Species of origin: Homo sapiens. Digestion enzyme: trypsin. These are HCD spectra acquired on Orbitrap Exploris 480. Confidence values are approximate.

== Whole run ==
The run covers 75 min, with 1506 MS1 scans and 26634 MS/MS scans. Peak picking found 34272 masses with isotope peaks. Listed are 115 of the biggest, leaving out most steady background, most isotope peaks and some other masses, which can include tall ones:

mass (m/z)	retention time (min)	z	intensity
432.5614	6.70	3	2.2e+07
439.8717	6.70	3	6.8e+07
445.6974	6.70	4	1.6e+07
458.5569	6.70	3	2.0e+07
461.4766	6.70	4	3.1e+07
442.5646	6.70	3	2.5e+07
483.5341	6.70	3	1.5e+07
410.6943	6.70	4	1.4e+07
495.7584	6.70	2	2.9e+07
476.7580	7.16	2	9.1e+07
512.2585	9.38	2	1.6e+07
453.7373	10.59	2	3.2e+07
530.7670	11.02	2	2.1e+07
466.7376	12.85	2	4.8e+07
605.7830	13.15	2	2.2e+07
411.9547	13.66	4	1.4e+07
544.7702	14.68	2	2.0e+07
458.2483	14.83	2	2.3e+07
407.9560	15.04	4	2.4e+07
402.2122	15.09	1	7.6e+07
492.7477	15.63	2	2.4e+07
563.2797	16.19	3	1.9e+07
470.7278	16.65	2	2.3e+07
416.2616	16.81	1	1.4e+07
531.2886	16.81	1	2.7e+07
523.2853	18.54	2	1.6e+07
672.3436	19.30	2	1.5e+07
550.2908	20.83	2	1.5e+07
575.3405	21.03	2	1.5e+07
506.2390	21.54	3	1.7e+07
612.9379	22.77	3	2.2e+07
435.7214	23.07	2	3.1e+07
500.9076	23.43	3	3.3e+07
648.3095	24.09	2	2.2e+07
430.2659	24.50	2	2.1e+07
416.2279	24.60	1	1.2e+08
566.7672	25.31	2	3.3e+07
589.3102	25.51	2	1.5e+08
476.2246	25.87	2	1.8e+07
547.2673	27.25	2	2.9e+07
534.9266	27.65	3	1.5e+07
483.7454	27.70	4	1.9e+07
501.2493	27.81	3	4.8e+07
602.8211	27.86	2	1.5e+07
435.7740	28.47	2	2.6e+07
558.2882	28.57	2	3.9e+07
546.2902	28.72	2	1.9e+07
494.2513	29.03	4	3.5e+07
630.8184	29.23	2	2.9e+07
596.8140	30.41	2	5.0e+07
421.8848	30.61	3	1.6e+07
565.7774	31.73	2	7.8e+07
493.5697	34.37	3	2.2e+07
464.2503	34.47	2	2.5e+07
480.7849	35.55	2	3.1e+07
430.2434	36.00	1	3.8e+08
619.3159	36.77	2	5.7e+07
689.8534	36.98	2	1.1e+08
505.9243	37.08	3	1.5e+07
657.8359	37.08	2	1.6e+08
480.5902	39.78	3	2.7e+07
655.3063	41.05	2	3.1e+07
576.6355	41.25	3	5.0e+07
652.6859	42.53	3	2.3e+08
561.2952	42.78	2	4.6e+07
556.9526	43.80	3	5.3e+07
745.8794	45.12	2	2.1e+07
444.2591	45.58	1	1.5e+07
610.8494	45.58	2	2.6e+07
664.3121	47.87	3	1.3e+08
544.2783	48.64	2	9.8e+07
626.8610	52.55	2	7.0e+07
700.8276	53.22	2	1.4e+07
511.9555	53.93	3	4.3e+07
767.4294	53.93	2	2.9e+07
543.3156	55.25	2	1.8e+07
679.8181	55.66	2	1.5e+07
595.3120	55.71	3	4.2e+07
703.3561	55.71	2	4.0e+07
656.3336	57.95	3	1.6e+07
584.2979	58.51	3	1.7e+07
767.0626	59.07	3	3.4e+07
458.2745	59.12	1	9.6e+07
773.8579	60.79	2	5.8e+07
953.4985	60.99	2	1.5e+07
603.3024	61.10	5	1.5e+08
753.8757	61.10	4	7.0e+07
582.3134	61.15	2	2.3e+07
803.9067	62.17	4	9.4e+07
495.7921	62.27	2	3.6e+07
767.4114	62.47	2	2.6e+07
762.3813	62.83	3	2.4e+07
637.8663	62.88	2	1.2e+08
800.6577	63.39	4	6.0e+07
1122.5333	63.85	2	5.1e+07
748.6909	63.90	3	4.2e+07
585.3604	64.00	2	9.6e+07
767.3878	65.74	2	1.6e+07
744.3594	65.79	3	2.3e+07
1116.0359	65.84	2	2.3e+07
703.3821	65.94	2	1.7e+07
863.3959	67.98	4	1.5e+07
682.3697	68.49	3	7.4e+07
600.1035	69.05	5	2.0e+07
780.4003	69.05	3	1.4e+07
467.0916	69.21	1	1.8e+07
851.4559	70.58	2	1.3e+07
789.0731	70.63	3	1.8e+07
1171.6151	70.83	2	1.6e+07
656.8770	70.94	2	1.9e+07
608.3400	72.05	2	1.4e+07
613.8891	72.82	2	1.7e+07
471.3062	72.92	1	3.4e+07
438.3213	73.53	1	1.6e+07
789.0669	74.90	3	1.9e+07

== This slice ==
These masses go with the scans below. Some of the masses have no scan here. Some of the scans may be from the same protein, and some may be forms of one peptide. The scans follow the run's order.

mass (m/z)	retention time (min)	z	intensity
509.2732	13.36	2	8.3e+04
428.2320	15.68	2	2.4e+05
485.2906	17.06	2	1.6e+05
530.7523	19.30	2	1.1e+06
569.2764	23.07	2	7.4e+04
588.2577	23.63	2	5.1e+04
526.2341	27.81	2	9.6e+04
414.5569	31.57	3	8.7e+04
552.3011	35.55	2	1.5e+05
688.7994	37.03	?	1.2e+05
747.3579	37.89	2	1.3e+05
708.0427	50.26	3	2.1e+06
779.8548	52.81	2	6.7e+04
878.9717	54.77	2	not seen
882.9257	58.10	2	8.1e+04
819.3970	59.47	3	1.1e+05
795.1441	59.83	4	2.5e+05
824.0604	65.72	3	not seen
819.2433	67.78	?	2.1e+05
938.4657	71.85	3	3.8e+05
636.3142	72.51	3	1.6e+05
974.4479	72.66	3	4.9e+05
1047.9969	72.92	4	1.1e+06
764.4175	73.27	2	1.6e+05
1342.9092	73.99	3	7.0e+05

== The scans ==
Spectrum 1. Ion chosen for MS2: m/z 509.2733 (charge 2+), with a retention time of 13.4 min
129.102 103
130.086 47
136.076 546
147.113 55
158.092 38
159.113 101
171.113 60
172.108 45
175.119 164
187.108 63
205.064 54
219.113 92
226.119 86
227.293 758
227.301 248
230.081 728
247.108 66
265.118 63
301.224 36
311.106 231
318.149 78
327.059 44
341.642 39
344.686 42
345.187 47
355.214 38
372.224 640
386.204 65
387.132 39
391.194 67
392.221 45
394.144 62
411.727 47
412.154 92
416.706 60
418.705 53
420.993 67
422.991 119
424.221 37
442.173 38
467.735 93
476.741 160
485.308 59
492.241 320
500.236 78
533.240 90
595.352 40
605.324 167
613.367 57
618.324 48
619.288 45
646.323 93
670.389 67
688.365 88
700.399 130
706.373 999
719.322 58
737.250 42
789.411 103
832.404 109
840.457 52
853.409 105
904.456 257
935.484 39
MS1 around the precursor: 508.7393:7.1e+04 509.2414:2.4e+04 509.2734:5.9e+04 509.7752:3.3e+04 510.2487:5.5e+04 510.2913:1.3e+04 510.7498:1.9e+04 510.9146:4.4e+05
Assignment: LGM(+15.99)SQIPQK, 99%
Assigned peaks:
y1-H2O+ 129.102
y1-NH3+ 130.086
y1+ 147.113
b2+ 171.113
b3+ 318.149
y3+ 372.224
y7-CH4SO++ 392.221
y7++ 424.221
y4+ 485.308
b5+ 533.240
y5+ 613.367
a6+ 618.324
b6+ 646.323
y6+ 700.399
y8-CH4SO+ 840.457
y8+ 904.456
Probably co-isolated: YM(+15.99)TITSER, 2+, precursor 508.74. Ions: y1+ 175.119, b2+ 311.106, y3+ 391.194, b3+ 412.154, y4+ 492.241, y5+ 605.324, y6+ 706.373, y7+ 853.409

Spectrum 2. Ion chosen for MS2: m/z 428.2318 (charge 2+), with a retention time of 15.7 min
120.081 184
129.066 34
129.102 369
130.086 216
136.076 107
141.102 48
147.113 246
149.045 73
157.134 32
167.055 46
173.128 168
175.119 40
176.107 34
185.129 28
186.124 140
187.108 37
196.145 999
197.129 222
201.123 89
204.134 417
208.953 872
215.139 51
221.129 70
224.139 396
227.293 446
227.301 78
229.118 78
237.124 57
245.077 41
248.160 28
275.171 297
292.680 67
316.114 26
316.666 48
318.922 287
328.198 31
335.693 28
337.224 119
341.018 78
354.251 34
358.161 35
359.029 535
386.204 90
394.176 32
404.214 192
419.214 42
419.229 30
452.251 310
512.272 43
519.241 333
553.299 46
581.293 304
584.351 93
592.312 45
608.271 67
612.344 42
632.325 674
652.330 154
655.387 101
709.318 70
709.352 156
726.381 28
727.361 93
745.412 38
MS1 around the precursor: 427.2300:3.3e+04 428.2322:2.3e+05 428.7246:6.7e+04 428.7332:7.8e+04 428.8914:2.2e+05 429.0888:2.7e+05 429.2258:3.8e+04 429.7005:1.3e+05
Assignment: unassigned

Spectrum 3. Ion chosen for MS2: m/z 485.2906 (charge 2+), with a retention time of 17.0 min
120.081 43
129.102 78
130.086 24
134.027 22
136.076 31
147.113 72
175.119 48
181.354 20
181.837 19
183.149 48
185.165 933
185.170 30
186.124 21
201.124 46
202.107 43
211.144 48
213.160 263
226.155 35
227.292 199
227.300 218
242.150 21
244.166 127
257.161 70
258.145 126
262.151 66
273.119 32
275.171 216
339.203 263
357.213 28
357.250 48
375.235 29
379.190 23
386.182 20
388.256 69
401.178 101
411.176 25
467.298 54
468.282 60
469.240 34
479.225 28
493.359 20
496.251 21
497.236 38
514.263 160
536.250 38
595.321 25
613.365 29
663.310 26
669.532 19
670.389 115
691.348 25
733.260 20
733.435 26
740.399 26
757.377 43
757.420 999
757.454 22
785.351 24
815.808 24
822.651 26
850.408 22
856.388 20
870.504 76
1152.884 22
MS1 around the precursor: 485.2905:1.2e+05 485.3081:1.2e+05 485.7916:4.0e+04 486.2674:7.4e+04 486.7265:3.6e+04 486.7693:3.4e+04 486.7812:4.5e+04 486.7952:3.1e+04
Assignment: VISGQQLPK, 99%
Assigned peaks:
y1-H2O+ 129.102
y1-NH3+ 130.086
y1+ 147.113
int(LP-CO) 183.149
a2+ 185.165
int(IS) 201.124
int(LP) 211.144
b2+ 213.160
y2-H2O+ 226.155
int(QL) 242.150
y2+ 244.166
int(ISG) 258.145
int(SGQ) 273.119
b4-H2O+ 339.203
b4+ 357.213
y3+ 357.250
int(SGQQ) 401.178
y4-H2O+ 467.298
y4-NH3+ 468.282
b6-H2O+ 595.321
y5+ 613.365
y6+ 670.389
y7-NH3+ 740.399
y7+ 757.420
y8+ 870.504

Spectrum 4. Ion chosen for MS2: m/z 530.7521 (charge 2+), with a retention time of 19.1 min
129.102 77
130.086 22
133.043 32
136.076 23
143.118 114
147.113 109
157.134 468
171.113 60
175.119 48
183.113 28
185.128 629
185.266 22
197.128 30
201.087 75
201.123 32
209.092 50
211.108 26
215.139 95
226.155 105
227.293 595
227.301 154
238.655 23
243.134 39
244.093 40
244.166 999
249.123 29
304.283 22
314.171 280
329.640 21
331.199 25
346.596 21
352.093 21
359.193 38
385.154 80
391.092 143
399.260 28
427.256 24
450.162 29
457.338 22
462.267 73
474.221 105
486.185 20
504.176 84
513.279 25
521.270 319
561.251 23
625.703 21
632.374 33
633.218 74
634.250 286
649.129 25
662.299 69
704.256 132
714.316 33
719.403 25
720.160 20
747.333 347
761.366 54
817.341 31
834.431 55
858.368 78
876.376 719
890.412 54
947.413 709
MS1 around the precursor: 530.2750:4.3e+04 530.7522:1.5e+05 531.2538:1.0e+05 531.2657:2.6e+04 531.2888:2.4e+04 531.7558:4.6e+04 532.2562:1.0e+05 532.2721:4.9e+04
Assignment: IAELC(+57.02)DDPK, 99%
Assigned peaks:
y1-H2O+ 129.102
y1-NH3+ 130.086
Imm-C(cam) 133.043
y1+ 147.113
a2+ 157.134
b2+ 185.128
int(AE) 201.087
int(EL-CO) 215.139
y2-H2O+ 226.155
int(EL) 243.134
y2+ 244.166
b3+ 314.171
y3+ 359.193
int(C(+57.02)DD) 391.092
a4+ 399.260
b4+ 427.256
y4+ 474.221
int(LC(+57.02)DD) 504.176
y5+ 634.250
y6+ 747.333
b7+ 817.341
y7-H2O+ 858.368
y7+ 876.376
y8+ 947.413
Probably co-isolated: QPDSGISSIR, 2+, precursor 530.27. Ions: y1+ 175.119, y4+ 462.267, y6+ 632.374, y7+ 719.403, y8+ 834.431

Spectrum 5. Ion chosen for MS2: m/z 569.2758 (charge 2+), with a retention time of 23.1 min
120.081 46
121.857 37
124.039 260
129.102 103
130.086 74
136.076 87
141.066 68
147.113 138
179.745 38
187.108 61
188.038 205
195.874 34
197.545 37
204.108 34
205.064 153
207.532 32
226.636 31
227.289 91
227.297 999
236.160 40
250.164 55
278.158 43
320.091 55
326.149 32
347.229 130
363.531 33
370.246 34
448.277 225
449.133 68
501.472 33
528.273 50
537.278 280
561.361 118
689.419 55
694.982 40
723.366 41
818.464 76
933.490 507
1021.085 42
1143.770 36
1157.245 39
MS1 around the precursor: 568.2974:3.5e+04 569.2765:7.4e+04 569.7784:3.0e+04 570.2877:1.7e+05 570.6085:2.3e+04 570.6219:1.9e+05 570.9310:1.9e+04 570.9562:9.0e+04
Assignment: GM(+15.99)DEQLTSLK, 99%
Assigned peaks:
y1-H2O+ 129.102
y1-NH3+ 130.086
b2-CH4SO+ 141.066
y1+ 147.113
b2+ 205.064
b3+ 320.091
y3+ 347.229
y4+ 448.277
b4+ 449.133
prec-CH4SO++ 537.278
y5+ 561.361
y6+ 689.419
y7+ 818.464
y8+ 933.490

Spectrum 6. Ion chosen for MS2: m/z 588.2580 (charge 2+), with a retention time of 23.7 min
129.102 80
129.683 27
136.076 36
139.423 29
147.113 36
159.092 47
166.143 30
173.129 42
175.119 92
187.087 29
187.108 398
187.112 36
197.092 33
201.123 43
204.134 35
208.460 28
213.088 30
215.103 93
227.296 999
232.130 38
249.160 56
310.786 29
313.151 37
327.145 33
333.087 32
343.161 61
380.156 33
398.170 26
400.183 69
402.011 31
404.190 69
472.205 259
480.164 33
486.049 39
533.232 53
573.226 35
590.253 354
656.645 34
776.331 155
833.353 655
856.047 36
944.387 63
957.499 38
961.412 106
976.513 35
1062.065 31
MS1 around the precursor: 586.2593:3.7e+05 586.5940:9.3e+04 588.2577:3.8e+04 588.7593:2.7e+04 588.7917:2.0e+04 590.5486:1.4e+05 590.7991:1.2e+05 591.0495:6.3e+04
Assignment: DVQGWGENDR, 99%
Assigned peaks:
Imm-W 159.092
y1+ 175.119
a2+ 187.108
b2-H2O+ 197.092
b2+ 215.103
b3+ 343.161
y6-NH3++ 380.156
b4+ 400.183
y3+ 404.190
y8-H2O++ 472.205
y4+ 533.232
y5-NH3+ 573.226
y5+ 590.253
y6+ 776.331
y7+ 833.353
y8-NH3+ 944.387
y8+ 961.412

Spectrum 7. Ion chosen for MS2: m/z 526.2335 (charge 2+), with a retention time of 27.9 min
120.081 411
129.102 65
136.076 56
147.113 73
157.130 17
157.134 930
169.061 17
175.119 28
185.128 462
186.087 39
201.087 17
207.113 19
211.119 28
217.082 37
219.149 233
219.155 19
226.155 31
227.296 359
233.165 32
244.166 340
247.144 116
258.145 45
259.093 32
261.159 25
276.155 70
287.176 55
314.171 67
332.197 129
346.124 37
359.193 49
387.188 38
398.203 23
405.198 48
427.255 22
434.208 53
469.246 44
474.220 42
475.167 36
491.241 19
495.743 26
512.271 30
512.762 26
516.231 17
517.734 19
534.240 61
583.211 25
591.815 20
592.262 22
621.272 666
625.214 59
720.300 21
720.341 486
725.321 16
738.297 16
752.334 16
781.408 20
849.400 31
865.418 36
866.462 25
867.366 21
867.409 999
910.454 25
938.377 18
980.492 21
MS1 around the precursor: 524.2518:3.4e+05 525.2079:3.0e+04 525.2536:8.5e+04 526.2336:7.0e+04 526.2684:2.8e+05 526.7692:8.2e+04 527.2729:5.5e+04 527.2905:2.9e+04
Relative to scan 4, the neutral mass is about 9.04 Da lighter. Recurring here: scan 4's b2+, b3+, b4+, y1+, y2+, y3+ and y4+. Moved by the same mass: that scan's y5+ to 625.214, y6+ to 738.297, y8+ to 938.377.
Assignment: IAELC(+47.98)DDPK, 90%
Assigned peaks:
y1-H2O+ 129.102
y1+ 147.113
a2+ 157.134
b2+ 185.128
y2-H2O+ 226.155
y2+ 244.166
b3+ 314.171
y3+ 359.193
b4+ 427.255
y4+ 474.220
y5+ 625.214
y6+ 738.297
y8+ 938.377

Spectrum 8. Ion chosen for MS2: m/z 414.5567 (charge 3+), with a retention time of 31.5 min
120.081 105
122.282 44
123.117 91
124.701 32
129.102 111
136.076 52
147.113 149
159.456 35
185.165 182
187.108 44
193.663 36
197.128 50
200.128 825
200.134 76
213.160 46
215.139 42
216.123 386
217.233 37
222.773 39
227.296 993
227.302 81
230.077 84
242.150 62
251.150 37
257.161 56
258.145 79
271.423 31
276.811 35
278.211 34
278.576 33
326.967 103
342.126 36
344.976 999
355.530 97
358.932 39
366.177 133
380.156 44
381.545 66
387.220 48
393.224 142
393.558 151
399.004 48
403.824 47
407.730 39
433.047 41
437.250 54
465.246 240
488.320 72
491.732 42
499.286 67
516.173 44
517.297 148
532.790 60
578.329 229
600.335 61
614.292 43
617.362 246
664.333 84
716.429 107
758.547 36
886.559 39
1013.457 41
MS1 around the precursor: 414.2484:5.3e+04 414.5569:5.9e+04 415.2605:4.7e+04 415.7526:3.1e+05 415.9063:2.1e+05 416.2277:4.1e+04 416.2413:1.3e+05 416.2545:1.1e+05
Assignment: LHDVLM(+15.99)ELQK, 99%
Assigned peaks:
y1-H2O+ 129.102
y1+ 147.113
b2+ 251.150
y2-H2O+ 257.161
y2-NH3+ 258.145
b3+ 366.177
prec-CH4SO+++ 393.224
prec-CH4SO+++ isotope 393.558
a4+ 437.250
b4+ 465.246
y4-H2O+ 499.286
y4+ 517.297
b5+ 578.329
y5-CH4SO+ 600.335
y5+ 664.333

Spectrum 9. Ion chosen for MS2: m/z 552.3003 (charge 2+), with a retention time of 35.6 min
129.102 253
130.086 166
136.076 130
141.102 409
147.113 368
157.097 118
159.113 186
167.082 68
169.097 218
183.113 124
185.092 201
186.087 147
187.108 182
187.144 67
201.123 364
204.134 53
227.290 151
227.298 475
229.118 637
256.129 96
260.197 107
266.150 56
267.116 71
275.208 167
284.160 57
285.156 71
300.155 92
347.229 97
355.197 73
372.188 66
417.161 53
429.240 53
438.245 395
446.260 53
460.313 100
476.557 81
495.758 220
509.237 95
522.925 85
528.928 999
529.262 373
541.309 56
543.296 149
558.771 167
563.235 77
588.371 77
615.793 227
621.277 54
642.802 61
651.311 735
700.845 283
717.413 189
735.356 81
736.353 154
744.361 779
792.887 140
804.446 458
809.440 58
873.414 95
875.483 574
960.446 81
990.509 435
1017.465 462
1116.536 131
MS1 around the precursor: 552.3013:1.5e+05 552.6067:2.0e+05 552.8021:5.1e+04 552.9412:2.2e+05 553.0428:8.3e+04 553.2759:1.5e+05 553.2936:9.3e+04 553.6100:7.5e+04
Assignment: LDASEEAIKK, 99%
Assigned peaks:
y1-H2O+ 129.102
y1-NH3+ 130.086
y1+ 147.113
a2+ 201.123
b2+ 229.118
y2+ 275.208
b3+ 300.155
int(ASEE) 417.161
y8-H2O++ 429.240
y8++ 438.245
y9++ 495.758
prec-H2O++ 543.296
y5+ 588.371
y6+ 717.413
y7+ 804.446
y8+ 875.483
y9+ 990.509

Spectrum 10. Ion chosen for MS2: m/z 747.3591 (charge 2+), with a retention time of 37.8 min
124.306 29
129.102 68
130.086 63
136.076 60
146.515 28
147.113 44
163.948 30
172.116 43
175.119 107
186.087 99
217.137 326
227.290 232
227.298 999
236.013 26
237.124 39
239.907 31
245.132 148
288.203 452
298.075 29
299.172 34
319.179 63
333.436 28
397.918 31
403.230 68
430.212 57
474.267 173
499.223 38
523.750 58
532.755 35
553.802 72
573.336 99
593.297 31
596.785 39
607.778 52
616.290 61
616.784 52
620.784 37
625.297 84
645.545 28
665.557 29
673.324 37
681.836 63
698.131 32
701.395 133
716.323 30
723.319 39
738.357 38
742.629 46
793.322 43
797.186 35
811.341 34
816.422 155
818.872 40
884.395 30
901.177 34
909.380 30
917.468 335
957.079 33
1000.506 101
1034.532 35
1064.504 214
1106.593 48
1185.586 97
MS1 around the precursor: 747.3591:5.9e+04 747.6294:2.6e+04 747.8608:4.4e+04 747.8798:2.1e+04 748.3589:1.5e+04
Assignment: MLGQM(+15.99)TDQVADLR, 99%
Assigned peaks:
y1+ 175.119
int(GQ) 186.087
a2+ 217.137
b2+ 245.132
y2+ 288.203
int(LGQ) 299.172
y3+ 403.230
b4+ 430.212
y4+ 474.267
y9-H2O++ 523.750
y9++ 532.755
y5+ 573.336
y11-CH4SO++ 593.297
y10++ 596.785
y11-H2O++ 616.290
y11-NH3++ 616.784
y11++ 625.297
y12-NH3++ 673.324
y12++ 681.836
y6+ 701.395
prec-H2O++ 738.357
b7+ 793.322
y7+ 816.422
y8+ 917.468
y9-CH4SO+ 1000.506
y9+ 1064.504
y11-CH4SO+ 1185.586

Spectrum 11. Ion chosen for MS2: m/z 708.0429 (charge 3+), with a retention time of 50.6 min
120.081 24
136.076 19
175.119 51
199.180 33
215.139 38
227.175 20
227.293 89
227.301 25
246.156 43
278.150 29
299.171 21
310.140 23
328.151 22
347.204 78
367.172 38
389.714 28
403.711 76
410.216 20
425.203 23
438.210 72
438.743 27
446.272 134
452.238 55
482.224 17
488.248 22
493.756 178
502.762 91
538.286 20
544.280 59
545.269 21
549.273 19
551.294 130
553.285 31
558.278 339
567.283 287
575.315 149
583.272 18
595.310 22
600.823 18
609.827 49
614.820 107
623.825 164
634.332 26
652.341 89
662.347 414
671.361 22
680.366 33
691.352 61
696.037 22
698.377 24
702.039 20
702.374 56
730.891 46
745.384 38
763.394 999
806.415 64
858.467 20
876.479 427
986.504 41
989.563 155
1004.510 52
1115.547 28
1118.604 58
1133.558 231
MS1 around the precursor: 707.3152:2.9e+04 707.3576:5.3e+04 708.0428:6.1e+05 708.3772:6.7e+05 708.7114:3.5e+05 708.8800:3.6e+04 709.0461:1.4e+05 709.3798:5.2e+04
Assignment: ASAHAITGPPTELITSEVTAR, 99%
Assigned peaks:
y1+ 175.119
int(LI-CO) 199.180
int(IT) 215.139
int(LI) 227.175
y2+ 246.156
int(PTE-H2O) 310.140
int(PTE) 328.151
y3+ 347.204
b4+ 367.172
b9++ 403.711
a5+ 410.216
int(PPTE) 425.203
b5+ 438.210
y8++ 438.743
y4+ 446.272
b10++ 452.238
b11-H2O++ 493.756
b11++ 502.762
int(PPTEL) 538.286
b6+ 551.294
b12++ 567.283
y5+ 575.315
b13-H2O++ 614.820
b13++ 623.825
b7-H2O+ 634.332
b7+ 652.341
y6+ 662.347
b14-H2O++ 671.361
b14++ 680.366
b8-H2O+ 691.352
y13-H2O++ 698.377
prec-H2O+++ 702.039
prec-NH3+++ 702.374
b15++ 730.891
y7-H2O+ 745.384
y7+ 763.394
b9+ 806.415
y8-H2O+ 858.467
y8+ 876.479
b11-H2O+ 986.504
y9+ 989.563
b11+ 1004.510
b12-H2O+ 1115.547
y10+ 1118.604
b12+ 1133.558

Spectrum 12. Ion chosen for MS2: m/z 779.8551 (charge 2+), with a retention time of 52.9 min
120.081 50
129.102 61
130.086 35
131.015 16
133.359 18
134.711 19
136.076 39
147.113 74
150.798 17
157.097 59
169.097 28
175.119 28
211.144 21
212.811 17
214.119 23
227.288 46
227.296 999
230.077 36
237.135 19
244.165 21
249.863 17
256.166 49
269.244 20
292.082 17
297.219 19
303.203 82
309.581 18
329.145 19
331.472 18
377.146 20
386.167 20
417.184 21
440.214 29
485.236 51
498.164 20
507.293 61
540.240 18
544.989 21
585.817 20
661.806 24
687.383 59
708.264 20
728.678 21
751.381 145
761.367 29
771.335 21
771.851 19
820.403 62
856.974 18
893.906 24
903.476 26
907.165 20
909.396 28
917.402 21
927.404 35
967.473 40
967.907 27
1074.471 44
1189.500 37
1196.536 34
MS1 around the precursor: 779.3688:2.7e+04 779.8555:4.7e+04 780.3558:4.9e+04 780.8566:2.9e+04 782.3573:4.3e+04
Assignment: VGVNDFC(+57.02)P(+15.99)M(+15.99)GFGVK, 70%
Assigned peaks:
Imm-F 120.081
a2+ 129.102
y1-NH3+ 130.086
y1+ 147.113
b2+ 157.097
b3+ 256.166
y3+ 303.203
int(VND) 329.145
int(NDF) 377.146
int(GVND) 386.167
b5+ 485.236
y5+ 507.293
prec-NH3++ 771.335
y8+ 927.404
y9+ 1074.471
y10+ 1189.500

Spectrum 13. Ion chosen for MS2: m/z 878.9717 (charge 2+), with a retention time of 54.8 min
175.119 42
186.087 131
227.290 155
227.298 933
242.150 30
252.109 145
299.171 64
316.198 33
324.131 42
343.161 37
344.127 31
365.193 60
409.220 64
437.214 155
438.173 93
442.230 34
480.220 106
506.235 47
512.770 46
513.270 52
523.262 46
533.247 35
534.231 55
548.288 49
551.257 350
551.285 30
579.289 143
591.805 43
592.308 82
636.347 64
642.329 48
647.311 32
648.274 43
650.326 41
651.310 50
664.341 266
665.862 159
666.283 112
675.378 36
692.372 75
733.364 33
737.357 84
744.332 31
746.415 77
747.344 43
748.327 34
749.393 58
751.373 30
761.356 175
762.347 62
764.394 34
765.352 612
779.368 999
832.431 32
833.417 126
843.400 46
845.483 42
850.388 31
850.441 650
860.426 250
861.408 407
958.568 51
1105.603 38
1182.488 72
Assignment: ANIQPQM(+15.99)LVAGATSIAR, 85%
Assigned peaks:
y1+ 175.119
b2+ 186.087
b3+ 299.171
b4-H2O+ 409.220
y13++ 665.862
y7+ 675.378
y8+ 746.415
y9+ 845.483
y10+ 958.568
y11+ 1105.603

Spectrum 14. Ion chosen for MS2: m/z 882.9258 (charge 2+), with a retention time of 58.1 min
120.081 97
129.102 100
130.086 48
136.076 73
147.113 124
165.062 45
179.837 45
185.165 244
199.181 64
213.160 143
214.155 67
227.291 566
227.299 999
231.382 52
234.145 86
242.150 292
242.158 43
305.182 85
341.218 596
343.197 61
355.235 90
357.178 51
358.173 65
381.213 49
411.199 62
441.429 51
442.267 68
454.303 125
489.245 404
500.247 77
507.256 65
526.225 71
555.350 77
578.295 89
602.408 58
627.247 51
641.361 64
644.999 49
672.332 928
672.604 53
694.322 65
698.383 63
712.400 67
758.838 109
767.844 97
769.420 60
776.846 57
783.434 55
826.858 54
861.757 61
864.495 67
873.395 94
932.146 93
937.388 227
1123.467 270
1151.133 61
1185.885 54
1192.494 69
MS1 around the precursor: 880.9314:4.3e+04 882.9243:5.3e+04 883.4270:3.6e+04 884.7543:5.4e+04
Assignment: VLQLTSWDEDAW(+15.99)ASK, 90%
Assigned peaks:
y1-H2O+ 129.102
y1-NH3+ 130.086
y1+ 147.113
a2+ 185.165
b2+ 213.160
y2+ 234.145
y3+ 305.182
b3+ 341.218
int(QLT) 343.197
int(LQL) 355.235
b4+ 454.303
y4-H2O+ 489.245
y4+ 507.256
b5+ 555.350
y5+ 578.295
y13-H2O++ 767.844
y13++ 776.846
y8+ 937.388
y9+ 1123.467
y10-H2O+ 1192.494

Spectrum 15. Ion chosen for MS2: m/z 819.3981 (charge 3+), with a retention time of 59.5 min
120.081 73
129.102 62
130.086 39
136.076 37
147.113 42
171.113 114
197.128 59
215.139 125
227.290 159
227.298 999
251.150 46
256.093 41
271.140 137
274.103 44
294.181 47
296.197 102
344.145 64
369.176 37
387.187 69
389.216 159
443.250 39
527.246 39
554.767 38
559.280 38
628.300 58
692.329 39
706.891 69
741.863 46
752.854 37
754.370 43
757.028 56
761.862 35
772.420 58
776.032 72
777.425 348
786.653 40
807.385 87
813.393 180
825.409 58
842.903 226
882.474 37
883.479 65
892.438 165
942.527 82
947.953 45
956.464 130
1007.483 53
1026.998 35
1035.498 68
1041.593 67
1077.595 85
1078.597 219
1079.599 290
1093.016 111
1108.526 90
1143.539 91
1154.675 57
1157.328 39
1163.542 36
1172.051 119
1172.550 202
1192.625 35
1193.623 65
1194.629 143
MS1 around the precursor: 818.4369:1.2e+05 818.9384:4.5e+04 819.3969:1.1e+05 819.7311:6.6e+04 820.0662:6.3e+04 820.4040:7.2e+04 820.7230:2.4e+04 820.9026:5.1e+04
Assignment: IGTDGTQVAMVQFTDDPRTEFK, 99%
Assigned peaks:
Imm-F 120.081
y1-H2O+ 129.102
y1-NH3+ 130.086
y1+ 147.113
b2+ 171.113
int(GTD-H2O) 256.093
int(GTD) 274.103
y2+ 294.181
b4-H2O+ 369.176
b4+ 387.187
y6++ 389.216
b6-H2O+ 527.246
y9++ 554.767
y10++ 628.300
y11++ 692.329
y12++ 741.863
b8-H2O+ 754.370
y6+ 777.425
y13++ 807.385
prec-H2O+++ 813.393
b9-H2O+ 825.409
y14++ 842.903
y16-NH3++ 947.953
y16++ 956.464
y8+ 1007.483
y18++ 1035.498
y19++ 1093.016
y9+ 1108.526
y20++ 1143.539
y21-NH3++ 1163.542
y21++ 1172.051
y21++ isotope 1172.550

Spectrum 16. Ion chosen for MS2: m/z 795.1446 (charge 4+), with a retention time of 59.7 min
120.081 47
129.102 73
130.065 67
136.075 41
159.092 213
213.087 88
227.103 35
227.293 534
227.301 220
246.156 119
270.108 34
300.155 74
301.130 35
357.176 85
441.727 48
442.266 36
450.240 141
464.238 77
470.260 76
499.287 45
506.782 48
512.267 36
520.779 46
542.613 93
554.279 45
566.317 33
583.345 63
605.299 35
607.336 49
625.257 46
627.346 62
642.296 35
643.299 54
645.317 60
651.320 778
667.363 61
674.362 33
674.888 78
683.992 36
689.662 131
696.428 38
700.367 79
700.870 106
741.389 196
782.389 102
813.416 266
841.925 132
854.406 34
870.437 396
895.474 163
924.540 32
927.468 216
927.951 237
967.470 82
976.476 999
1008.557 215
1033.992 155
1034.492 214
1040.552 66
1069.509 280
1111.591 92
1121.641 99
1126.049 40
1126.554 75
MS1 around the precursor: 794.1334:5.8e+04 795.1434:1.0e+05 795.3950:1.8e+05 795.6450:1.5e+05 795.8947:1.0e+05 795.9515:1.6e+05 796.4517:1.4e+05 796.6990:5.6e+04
Assignment: KIDAAQNWLADPN(+0.98)GGPEGEEQIRGALAEAR, 90%
Assigned peaks:
Imm-W 159.092
int(DP) 213.087
int(PE) 227.103
y2+ 246.156
int(PN(+0.98)G) 270.108
int(IDA) 300.155
int(NW) 301.130
b8++ 464.238
b5+ 499.287
b9-NH3++ 512.267
b9++ 520.779
y15+++ 542.613
b11-NH3++ 605.299
y11++ 607.336
b6+ 627.346
y19+++ 651.320
y20+++ 689.662
y13++ 700.367
y13++ isotope 700.870
b7+ 741.389
y15++ 813.416
y16++ 841.925
y17++ 870.437
b8+ 927.468
y18++ 927.951
y19-H2O++ 967.470
y19++ 976.476
y20++ 1033.992
y20++ isotope 1034.492
b9+ 1040.552
y21++ 1069.509
b10+ 1111.591
y22++ 1126.049
y22++ isotope 1126.554

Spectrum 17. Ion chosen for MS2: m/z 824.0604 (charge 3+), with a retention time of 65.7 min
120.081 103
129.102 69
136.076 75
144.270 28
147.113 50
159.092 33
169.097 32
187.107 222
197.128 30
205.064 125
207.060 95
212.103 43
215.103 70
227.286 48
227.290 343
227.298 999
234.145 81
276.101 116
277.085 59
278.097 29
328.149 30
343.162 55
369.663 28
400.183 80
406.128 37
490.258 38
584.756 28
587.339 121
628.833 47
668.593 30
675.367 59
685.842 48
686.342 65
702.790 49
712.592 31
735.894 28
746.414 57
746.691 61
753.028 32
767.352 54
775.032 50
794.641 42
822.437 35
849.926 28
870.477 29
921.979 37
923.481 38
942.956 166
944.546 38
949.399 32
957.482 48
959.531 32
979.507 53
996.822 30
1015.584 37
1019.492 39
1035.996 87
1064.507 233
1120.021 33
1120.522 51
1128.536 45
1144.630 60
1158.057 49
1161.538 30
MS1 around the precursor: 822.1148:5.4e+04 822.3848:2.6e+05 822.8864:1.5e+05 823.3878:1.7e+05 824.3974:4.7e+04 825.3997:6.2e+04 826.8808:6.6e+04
Relative to scan 6, this peptide measures about 1294.66 Da heavier. Shared peaks include that scan's b2+, b3+ and b4+.
Assignment: DVQGWGENDRGVSFTFGADVVSK, 99%
Assigned peaks:
Imm-F 120.081
y1-H2O+ 129.102
y1+ 147.113
Imm-W 159.092
a2+ 187.107
b2+ 215.103
y2+ 234.145
b3+ 343.162
b4+ 400.183
y12++ 628.833
y7+ 675.367
y8+ 822.437
y16++ 849.926
y9+ 923.481
y18++ 942.956
y19++ 1035.996
y20++ 1064.507
y21-NH3++ 1120.021
y21-NH3++ isotope 1120.522
y21++ 1128.536

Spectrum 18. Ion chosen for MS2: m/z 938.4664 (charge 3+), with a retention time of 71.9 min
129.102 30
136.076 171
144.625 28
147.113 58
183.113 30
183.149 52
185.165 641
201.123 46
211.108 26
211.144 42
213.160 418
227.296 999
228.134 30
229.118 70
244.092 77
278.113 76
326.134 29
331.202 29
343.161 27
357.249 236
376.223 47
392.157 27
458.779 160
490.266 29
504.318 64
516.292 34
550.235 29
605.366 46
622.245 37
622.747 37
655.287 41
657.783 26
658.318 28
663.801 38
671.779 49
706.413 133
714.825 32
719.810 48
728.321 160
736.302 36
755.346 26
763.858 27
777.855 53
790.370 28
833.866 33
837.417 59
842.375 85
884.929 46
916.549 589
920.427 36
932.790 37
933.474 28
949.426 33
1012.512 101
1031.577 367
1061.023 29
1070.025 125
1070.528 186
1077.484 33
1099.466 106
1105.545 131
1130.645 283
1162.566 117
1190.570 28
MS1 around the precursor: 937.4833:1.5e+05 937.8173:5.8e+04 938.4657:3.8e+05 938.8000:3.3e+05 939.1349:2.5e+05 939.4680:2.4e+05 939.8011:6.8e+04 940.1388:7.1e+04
Assignment: IVYNNADGTEINEVEVDPITTFPLK + a sodium ion in place of a proton (+21.982 Da) (site open), 90%
Assigned peaks:
y1-H2O+ 129.102
Imm-Y 136.076
y1+ 147.113
int(PI-CO) 183.149
a2+ 185.165
int(VE-CO) 201.123
int(VE-H2O) 211.108
int(PI) 211.144
b2+ 213.160
int(IN) 228.134
int(VE) 229.118
int(ADG) 244.092
int(YN) 278.113
y3+ 357.249
b3+ 376.223
int(YNN) 392.157
y8++ 458.779
b4+ 490.266
y4+ 504.318
y9++ 516.292
y5+ 605.366
b6-NH3+ 658.318
y6+ 706.413
b7+ 790.370
y8+ 916.549
prec-NH3+++ 932.790
y16++ 933.474
y18++ 1012.512
y9+ 1031.577
y19-H2O++ 1061.023
y19++ 1070.025
y19++ isotope 1070.528
b10+ 1077.484
y20++ 1105.545
y10+ 1130.645
y21++ 1162.566
b11+ 1190.570

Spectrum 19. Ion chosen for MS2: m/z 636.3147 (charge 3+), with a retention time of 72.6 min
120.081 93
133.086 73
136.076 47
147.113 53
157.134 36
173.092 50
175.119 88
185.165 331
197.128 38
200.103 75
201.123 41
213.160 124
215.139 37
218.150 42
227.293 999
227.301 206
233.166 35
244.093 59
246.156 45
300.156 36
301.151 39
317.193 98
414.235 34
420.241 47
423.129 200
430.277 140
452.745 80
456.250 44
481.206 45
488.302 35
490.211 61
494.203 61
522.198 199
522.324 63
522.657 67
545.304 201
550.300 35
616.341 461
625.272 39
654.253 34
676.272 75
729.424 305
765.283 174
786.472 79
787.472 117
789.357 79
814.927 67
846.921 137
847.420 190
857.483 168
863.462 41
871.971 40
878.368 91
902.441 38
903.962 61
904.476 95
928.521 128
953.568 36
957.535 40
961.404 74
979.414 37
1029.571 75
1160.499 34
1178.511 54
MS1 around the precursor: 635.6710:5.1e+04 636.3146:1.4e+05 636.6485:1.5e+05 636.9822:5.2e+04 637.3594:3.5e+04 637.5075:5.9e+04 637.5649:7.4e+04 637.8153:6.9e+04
Assignment: C(+47.98)DRVDQLTAQLADLAAR, 85%
Assigned peaks:
int(TA) 173.092
y1+ 175.119
int(LT-H2O) 197.128
int(AQ) 200.103
int(LT) 215.139
int(DQ) 244.093
y2+ 246.156
int(LAD) 300.156
int(TAQ) 301.151
y3+ 317.193
int(QLTA) 414.235
y8-H2O++ 420.241
b3+ 423.129
y4+ 430.277
y9-NH3++ 456.250
b8-H2O++ 481.206
b8++ 490.211
a4+ 494.203
b4+ 522.198
y5+ 545.304
y6+ 616.341
y7+ 729.424
b6+ 765.283
y8+ 857.483
b7+ 878.368
y9+ 928.521
b8-H2O+ 961.404
b8+ 979.414
y10+ 1029.571
b10-H2O+ 1160.499
b10+ 1178.511

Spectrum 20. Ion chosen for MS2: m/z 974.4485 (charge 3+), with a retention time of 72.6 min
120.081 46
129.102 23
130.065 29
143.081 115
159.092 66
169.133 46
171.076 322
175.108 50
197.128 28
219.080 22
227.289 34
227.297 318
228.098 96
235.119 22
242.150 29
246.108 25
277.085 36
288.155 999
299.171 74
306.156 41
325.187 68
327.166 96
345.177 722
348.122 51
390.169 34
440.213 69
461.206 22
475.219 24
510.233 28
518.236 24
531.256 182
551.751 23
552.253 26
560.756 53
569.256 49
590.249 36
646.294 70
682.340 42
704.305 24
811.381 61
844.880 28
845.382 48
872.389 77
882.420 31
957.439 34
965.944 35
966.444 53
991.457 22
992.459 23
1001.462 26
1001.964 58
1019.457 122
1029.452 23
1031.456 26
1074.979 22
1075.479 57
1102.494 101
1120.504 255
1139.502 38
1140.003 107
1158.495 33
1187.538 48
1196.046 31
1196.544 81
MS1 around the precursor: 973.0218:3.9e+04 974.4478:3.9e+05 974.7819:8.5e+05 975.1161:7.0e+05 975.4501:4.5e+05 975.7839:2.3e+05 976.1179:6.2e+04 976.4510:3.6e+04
Assignment: APHPDQPEFTPVQDELEAM(+15.99)ELWGP(+15.99)GV, 50%; else APHPDQPEFTPVQDEELAM(+15.99)ELWGP(+15.99)GV, 20%; else APHPDQPEFTP(+15.99)VQDELEAMELWGP(+15.99)GV, 15%
Assigned peaks (top candidate):
Imm-F 120.081
int(GP(+15.99)-CO) 143.081
Imm-W 159.092
int(PV-CO) 169.133
int(GP(+15.99)) 171.076
y2+ 175.108
int(PV) 197.128
int(AM(+15.99)) 219.080
int(GP(+15.99)G) 228.098
int(PH) 235.119
int(M(+15.99)E) 277.085
y3+ 288.155
b3+ 306.156
int(PVQ) 325.187
y4-H2O+ 327.166
y4+ 345.177
int(EAM(+15.99)) 348.122
int(M(+15.99)EL) 390.169
int(PVQD) 440.213
int(LEAM(+15.99)) 461.206
int(PEFT) 475.219
b9++ 510.233
b5+ 518.236
y5+ 531.256
b10-H2O++ 551.751
b10-H2O++ isotope 552.253
b10++ 560.756
int(PVQDE) 569.256
b6+ 646.294
int(PVQDEL) 682.340
b15++ 844.880
b15++ isotope 845.382
b8+ 872.389
b17-NH3++ 957.439
b17++ 965.944
b17++ isotope 966.444
y9+ 991.457
b18-H2O++ 992.459
b18++ 1001.462
b18++ isotope 1001.964
b9+ 1019.457
b19++ 1074.979
b10-H2O+ 1102.494
b10+ 1120.504
b20++ 1139.502
b21-NH3++ 1187.538
b21++ 1196.046
b21++ isotope 1196.544

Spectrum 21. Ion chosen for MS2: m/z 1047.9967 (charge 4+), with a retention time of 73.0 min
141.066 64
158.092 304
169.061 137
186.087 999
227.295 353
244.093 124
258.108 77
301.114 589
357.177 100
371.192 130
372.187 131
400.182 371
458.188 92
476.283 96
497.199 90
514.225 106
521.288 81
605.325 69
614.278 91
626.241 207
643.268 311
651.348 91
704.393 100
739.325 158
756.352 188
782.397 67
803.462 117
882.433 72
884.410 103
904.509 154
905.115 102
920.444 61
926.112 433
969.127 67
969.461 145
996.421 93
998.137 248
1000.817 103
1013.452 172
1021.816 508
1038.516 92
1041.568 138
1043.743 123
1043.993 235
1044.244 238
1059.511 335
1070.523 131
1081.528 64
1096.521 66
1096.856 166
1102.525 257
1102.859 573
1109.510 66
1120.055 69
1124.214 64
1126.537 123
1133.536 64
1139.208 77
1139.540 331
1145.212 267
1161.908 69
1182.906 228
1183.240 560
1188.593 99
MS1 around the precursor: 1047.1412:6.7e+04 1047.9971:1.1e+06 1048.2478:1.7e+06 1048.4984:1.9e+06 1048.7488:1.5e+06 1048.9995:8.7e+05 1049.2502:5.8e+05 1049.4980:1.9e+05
Assignment: NADVNELQEIASEPDSTHVYNVAEFDLM(+15.99)HTVVESLTR, 99%
Assigned peaks:
a2+ 158.092
b2-NH3+ 169.061
b2+ 186.087
int(NE) 244.093
int(QE) 258.108
b3+ 301.114
int(NEL) 357.177
int(ELQ) 371.192
a4+ 372.187
b4+ 400.182
int(DVNE) 458.188
y4+ 476.283
b5-NH3+ 497.199
b5+ 514.225
y9++ 521.288
y5+ 605.325
b6-NH3+ 626.241
b6+ 643.268
y11++ 651.348
y6+ 704.393
b7-NH3+ 739.325
b7+ 756.352
y13++ 782.397
y7+ 803.462
y15++ 882.433
b8+ 884.410
y8+ 904.509
y24+++ 926.112
y25+++ 969.127
y25+++ isotope 969.461
b9-NH3+ 996.421
y26+++ 998.137
b9+ 1013.452
y27+++ 1021.816
y18-CH4SO++ 1038.516
y9+ 1041.568
prec-NH3++++ 1043.743
prec-NH3++++ isotope 1043.993
prec-NH3++++ 2nd isotope 1044.244
y28+++ 1059.511
y18++ 1070.523
y29+++ 1102.525
y29+++ isotope 1102.859
b10-NH3+ 1109.510
y19++ 1120.055
b10+ 1126.537
y30+++ 1145.212
y31+++ 1182.906
y31+++ isotope 1183.240
y10+ 1188.593

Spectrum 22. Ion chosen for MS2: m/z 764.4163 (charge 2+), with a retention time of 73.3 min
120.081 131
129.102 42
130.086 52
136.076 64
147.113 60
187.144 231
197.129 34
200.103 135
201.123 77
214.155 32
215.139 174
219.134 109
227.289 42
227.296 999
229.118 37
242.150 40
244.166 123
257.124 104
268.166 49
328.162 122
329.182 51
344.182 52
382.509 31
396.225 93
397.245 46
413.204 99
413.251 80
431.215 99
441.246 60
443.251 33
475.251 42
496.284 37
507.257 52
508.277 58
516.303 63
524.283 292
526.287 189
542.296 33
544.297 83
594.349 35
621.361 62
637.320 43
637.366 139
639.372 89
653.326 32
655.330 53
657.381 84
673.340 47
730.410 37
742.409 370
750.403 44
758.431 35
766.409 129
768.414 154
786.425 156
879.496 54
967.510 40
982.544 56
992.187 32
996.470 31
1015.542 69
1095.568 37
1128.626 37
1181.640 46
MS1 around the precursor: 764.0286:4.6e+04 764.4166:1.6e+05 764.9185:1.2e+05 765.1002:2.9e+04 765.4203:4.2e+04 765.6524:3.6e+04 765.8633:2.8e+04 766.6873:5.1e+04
Assignment: TIESILEPVAQQIS, 99%
Assigned peaks:
a2+ 187.144
b2-H2O+ 197.129
y2-H2O+ 201.123
b2+ 215.139
y2+ 219.134
int(PVA) 268.166
int(AQQ) 328.162
y3-H2O+ 329.182
b3+ 344.182
int(PVAQ) 396.225
b4-H2O+ 413.204
b4+ 431.215
int(AQQI) 441.246
int(IESI) 443.251
y4+ 475.251
a5+ 516.303
int(PVAQQ) 524.283
b5-H2O+ 526.287
b5+ 544.297
int(PVAQQI) 637.366
b6-H2O+ 639.372
b6+ 657.381
y7+ 742.409
a7+ 758.431
b7-H2O+ 768.414
b7+ 786.425
y9-NH3+ 967.510
b9+ 982.544
b11+ 1181.640

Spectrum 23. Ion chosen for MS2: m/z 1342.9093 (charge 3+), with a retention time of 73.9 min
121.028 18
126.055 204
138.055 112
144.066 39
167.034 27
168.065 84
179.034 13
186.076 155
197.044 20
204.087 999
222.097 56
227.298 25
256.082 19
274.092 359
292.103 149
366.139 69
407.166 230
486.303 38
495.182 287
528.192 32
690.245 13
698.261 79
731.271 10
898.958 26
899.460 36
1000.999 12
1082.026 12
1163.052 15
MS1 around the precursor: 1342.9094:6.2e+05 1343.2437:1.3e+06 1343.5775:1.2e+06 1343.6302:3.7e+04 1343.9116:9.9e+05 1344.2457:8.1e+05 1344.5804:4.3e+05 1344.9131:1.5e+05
Assignment: unknown

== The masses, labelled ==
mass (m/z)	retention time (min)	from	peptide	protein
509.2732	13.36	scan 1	LGM(+15.99)SQIPQK	UTRN
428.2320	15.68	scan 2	unknown	-
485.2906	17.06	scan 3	VISGQQLPK	PLCD1 (or a close relative)
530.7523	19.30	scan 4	IAELC(+57.02)DDPK	VCL
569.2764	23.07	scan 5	GM(+15.99)DEQLTSLK	UTRN
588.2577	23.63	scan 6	DVQGWGENDR	PPP1CB (or a close relative)
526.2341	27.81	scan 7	IAELC(+47.98)DDPK	VCL
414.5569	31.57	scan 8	LHDVLM(+15.99)ELQK	UTRN
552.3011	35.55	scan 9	LDASEEAIKK	VCL
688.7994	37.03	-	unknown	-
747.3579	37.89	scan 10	MLGQM(+15.99)TDQVADLR	VCL
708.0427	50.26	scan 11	ASAHAITGPPTELITSEVTAR	COL14A1
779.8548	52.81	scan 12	VGVNDFC(+57.02)P(+15.99)M(+15.99)GFGVK (uncertain)	BGN, if the peptide is right
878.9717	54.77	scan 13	ANIQPQM(+15.99)LVAGATSIAR	VCL
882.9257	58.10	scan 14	VLQLTSWDEDAW(+15.99)ASK	VCL
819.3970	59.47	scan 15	IGTDGTQVAMVQFTDDPRTEFK	COL14A1
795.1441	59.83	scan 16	KIDAAQNWLADPN(+0.98)GGPEGEEQIRGALAEAR	VCL
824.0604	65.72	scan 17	DVQGWGENDRGVSFTFGADVVSK	PPP1CB
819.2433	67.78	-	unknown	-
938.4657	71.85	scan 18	IVYNNADGTEINEVEVDPITTFPLK and a sodium ion in place of a proton (+21.982 Da), position not fixed by the fragments	COL14A1
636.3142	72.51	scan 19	C(+47.98)DRVDQLTAQLADLAAR	VCL
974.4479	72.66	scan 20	APHPDQPEFTPVQDELEAM(+15.99)ELWGP(+15.99)GV (uncertain)	COL14A1, if the peptide is right
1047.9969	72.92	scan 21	NADVNELQEIASEPDSTHVYNVAEFDLM(+15.99)HTVVESLTR	COL14A1
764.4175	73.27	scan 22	TIESILEPVAQQIS	VCL
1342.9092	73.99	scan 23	unknown	-

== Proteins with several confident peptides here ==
- Scans 1, 5 and 8: 3 peptides of Utrophin (UTRN, P46939). These scans cover residues 415-424, 642-650 and 1513-1522 of its 3433 residues.
- Scans 4, 7, 9, 10, 13, 14, 16, 19 and 22: 8 peptides of Vinculin (VCL, P18206). These scans cover residues 8-21, 247-261, 327-339, 387-416, 418-426, 545-561, 723-732 and 742-758 of its 1134 residues.
- Scans 6 and 17: 2 peptides of Serine/threonine-protein phosphatase PP1-beta catalytic subunit (PPP1CB, P62140). These scans cover residues 211-233 of its 327 residues. 1 of the peptides could also come from a close relative.
- Scans 11, 15, 18 and 21: 4 peptides of Collagen alpha-1(XIV) chain (COL14A1, Q05707). These scans cover residues 296-332, 347-367, 567-591 and 1065-1086 of its 1796 residues. Scan 20 may belong here too.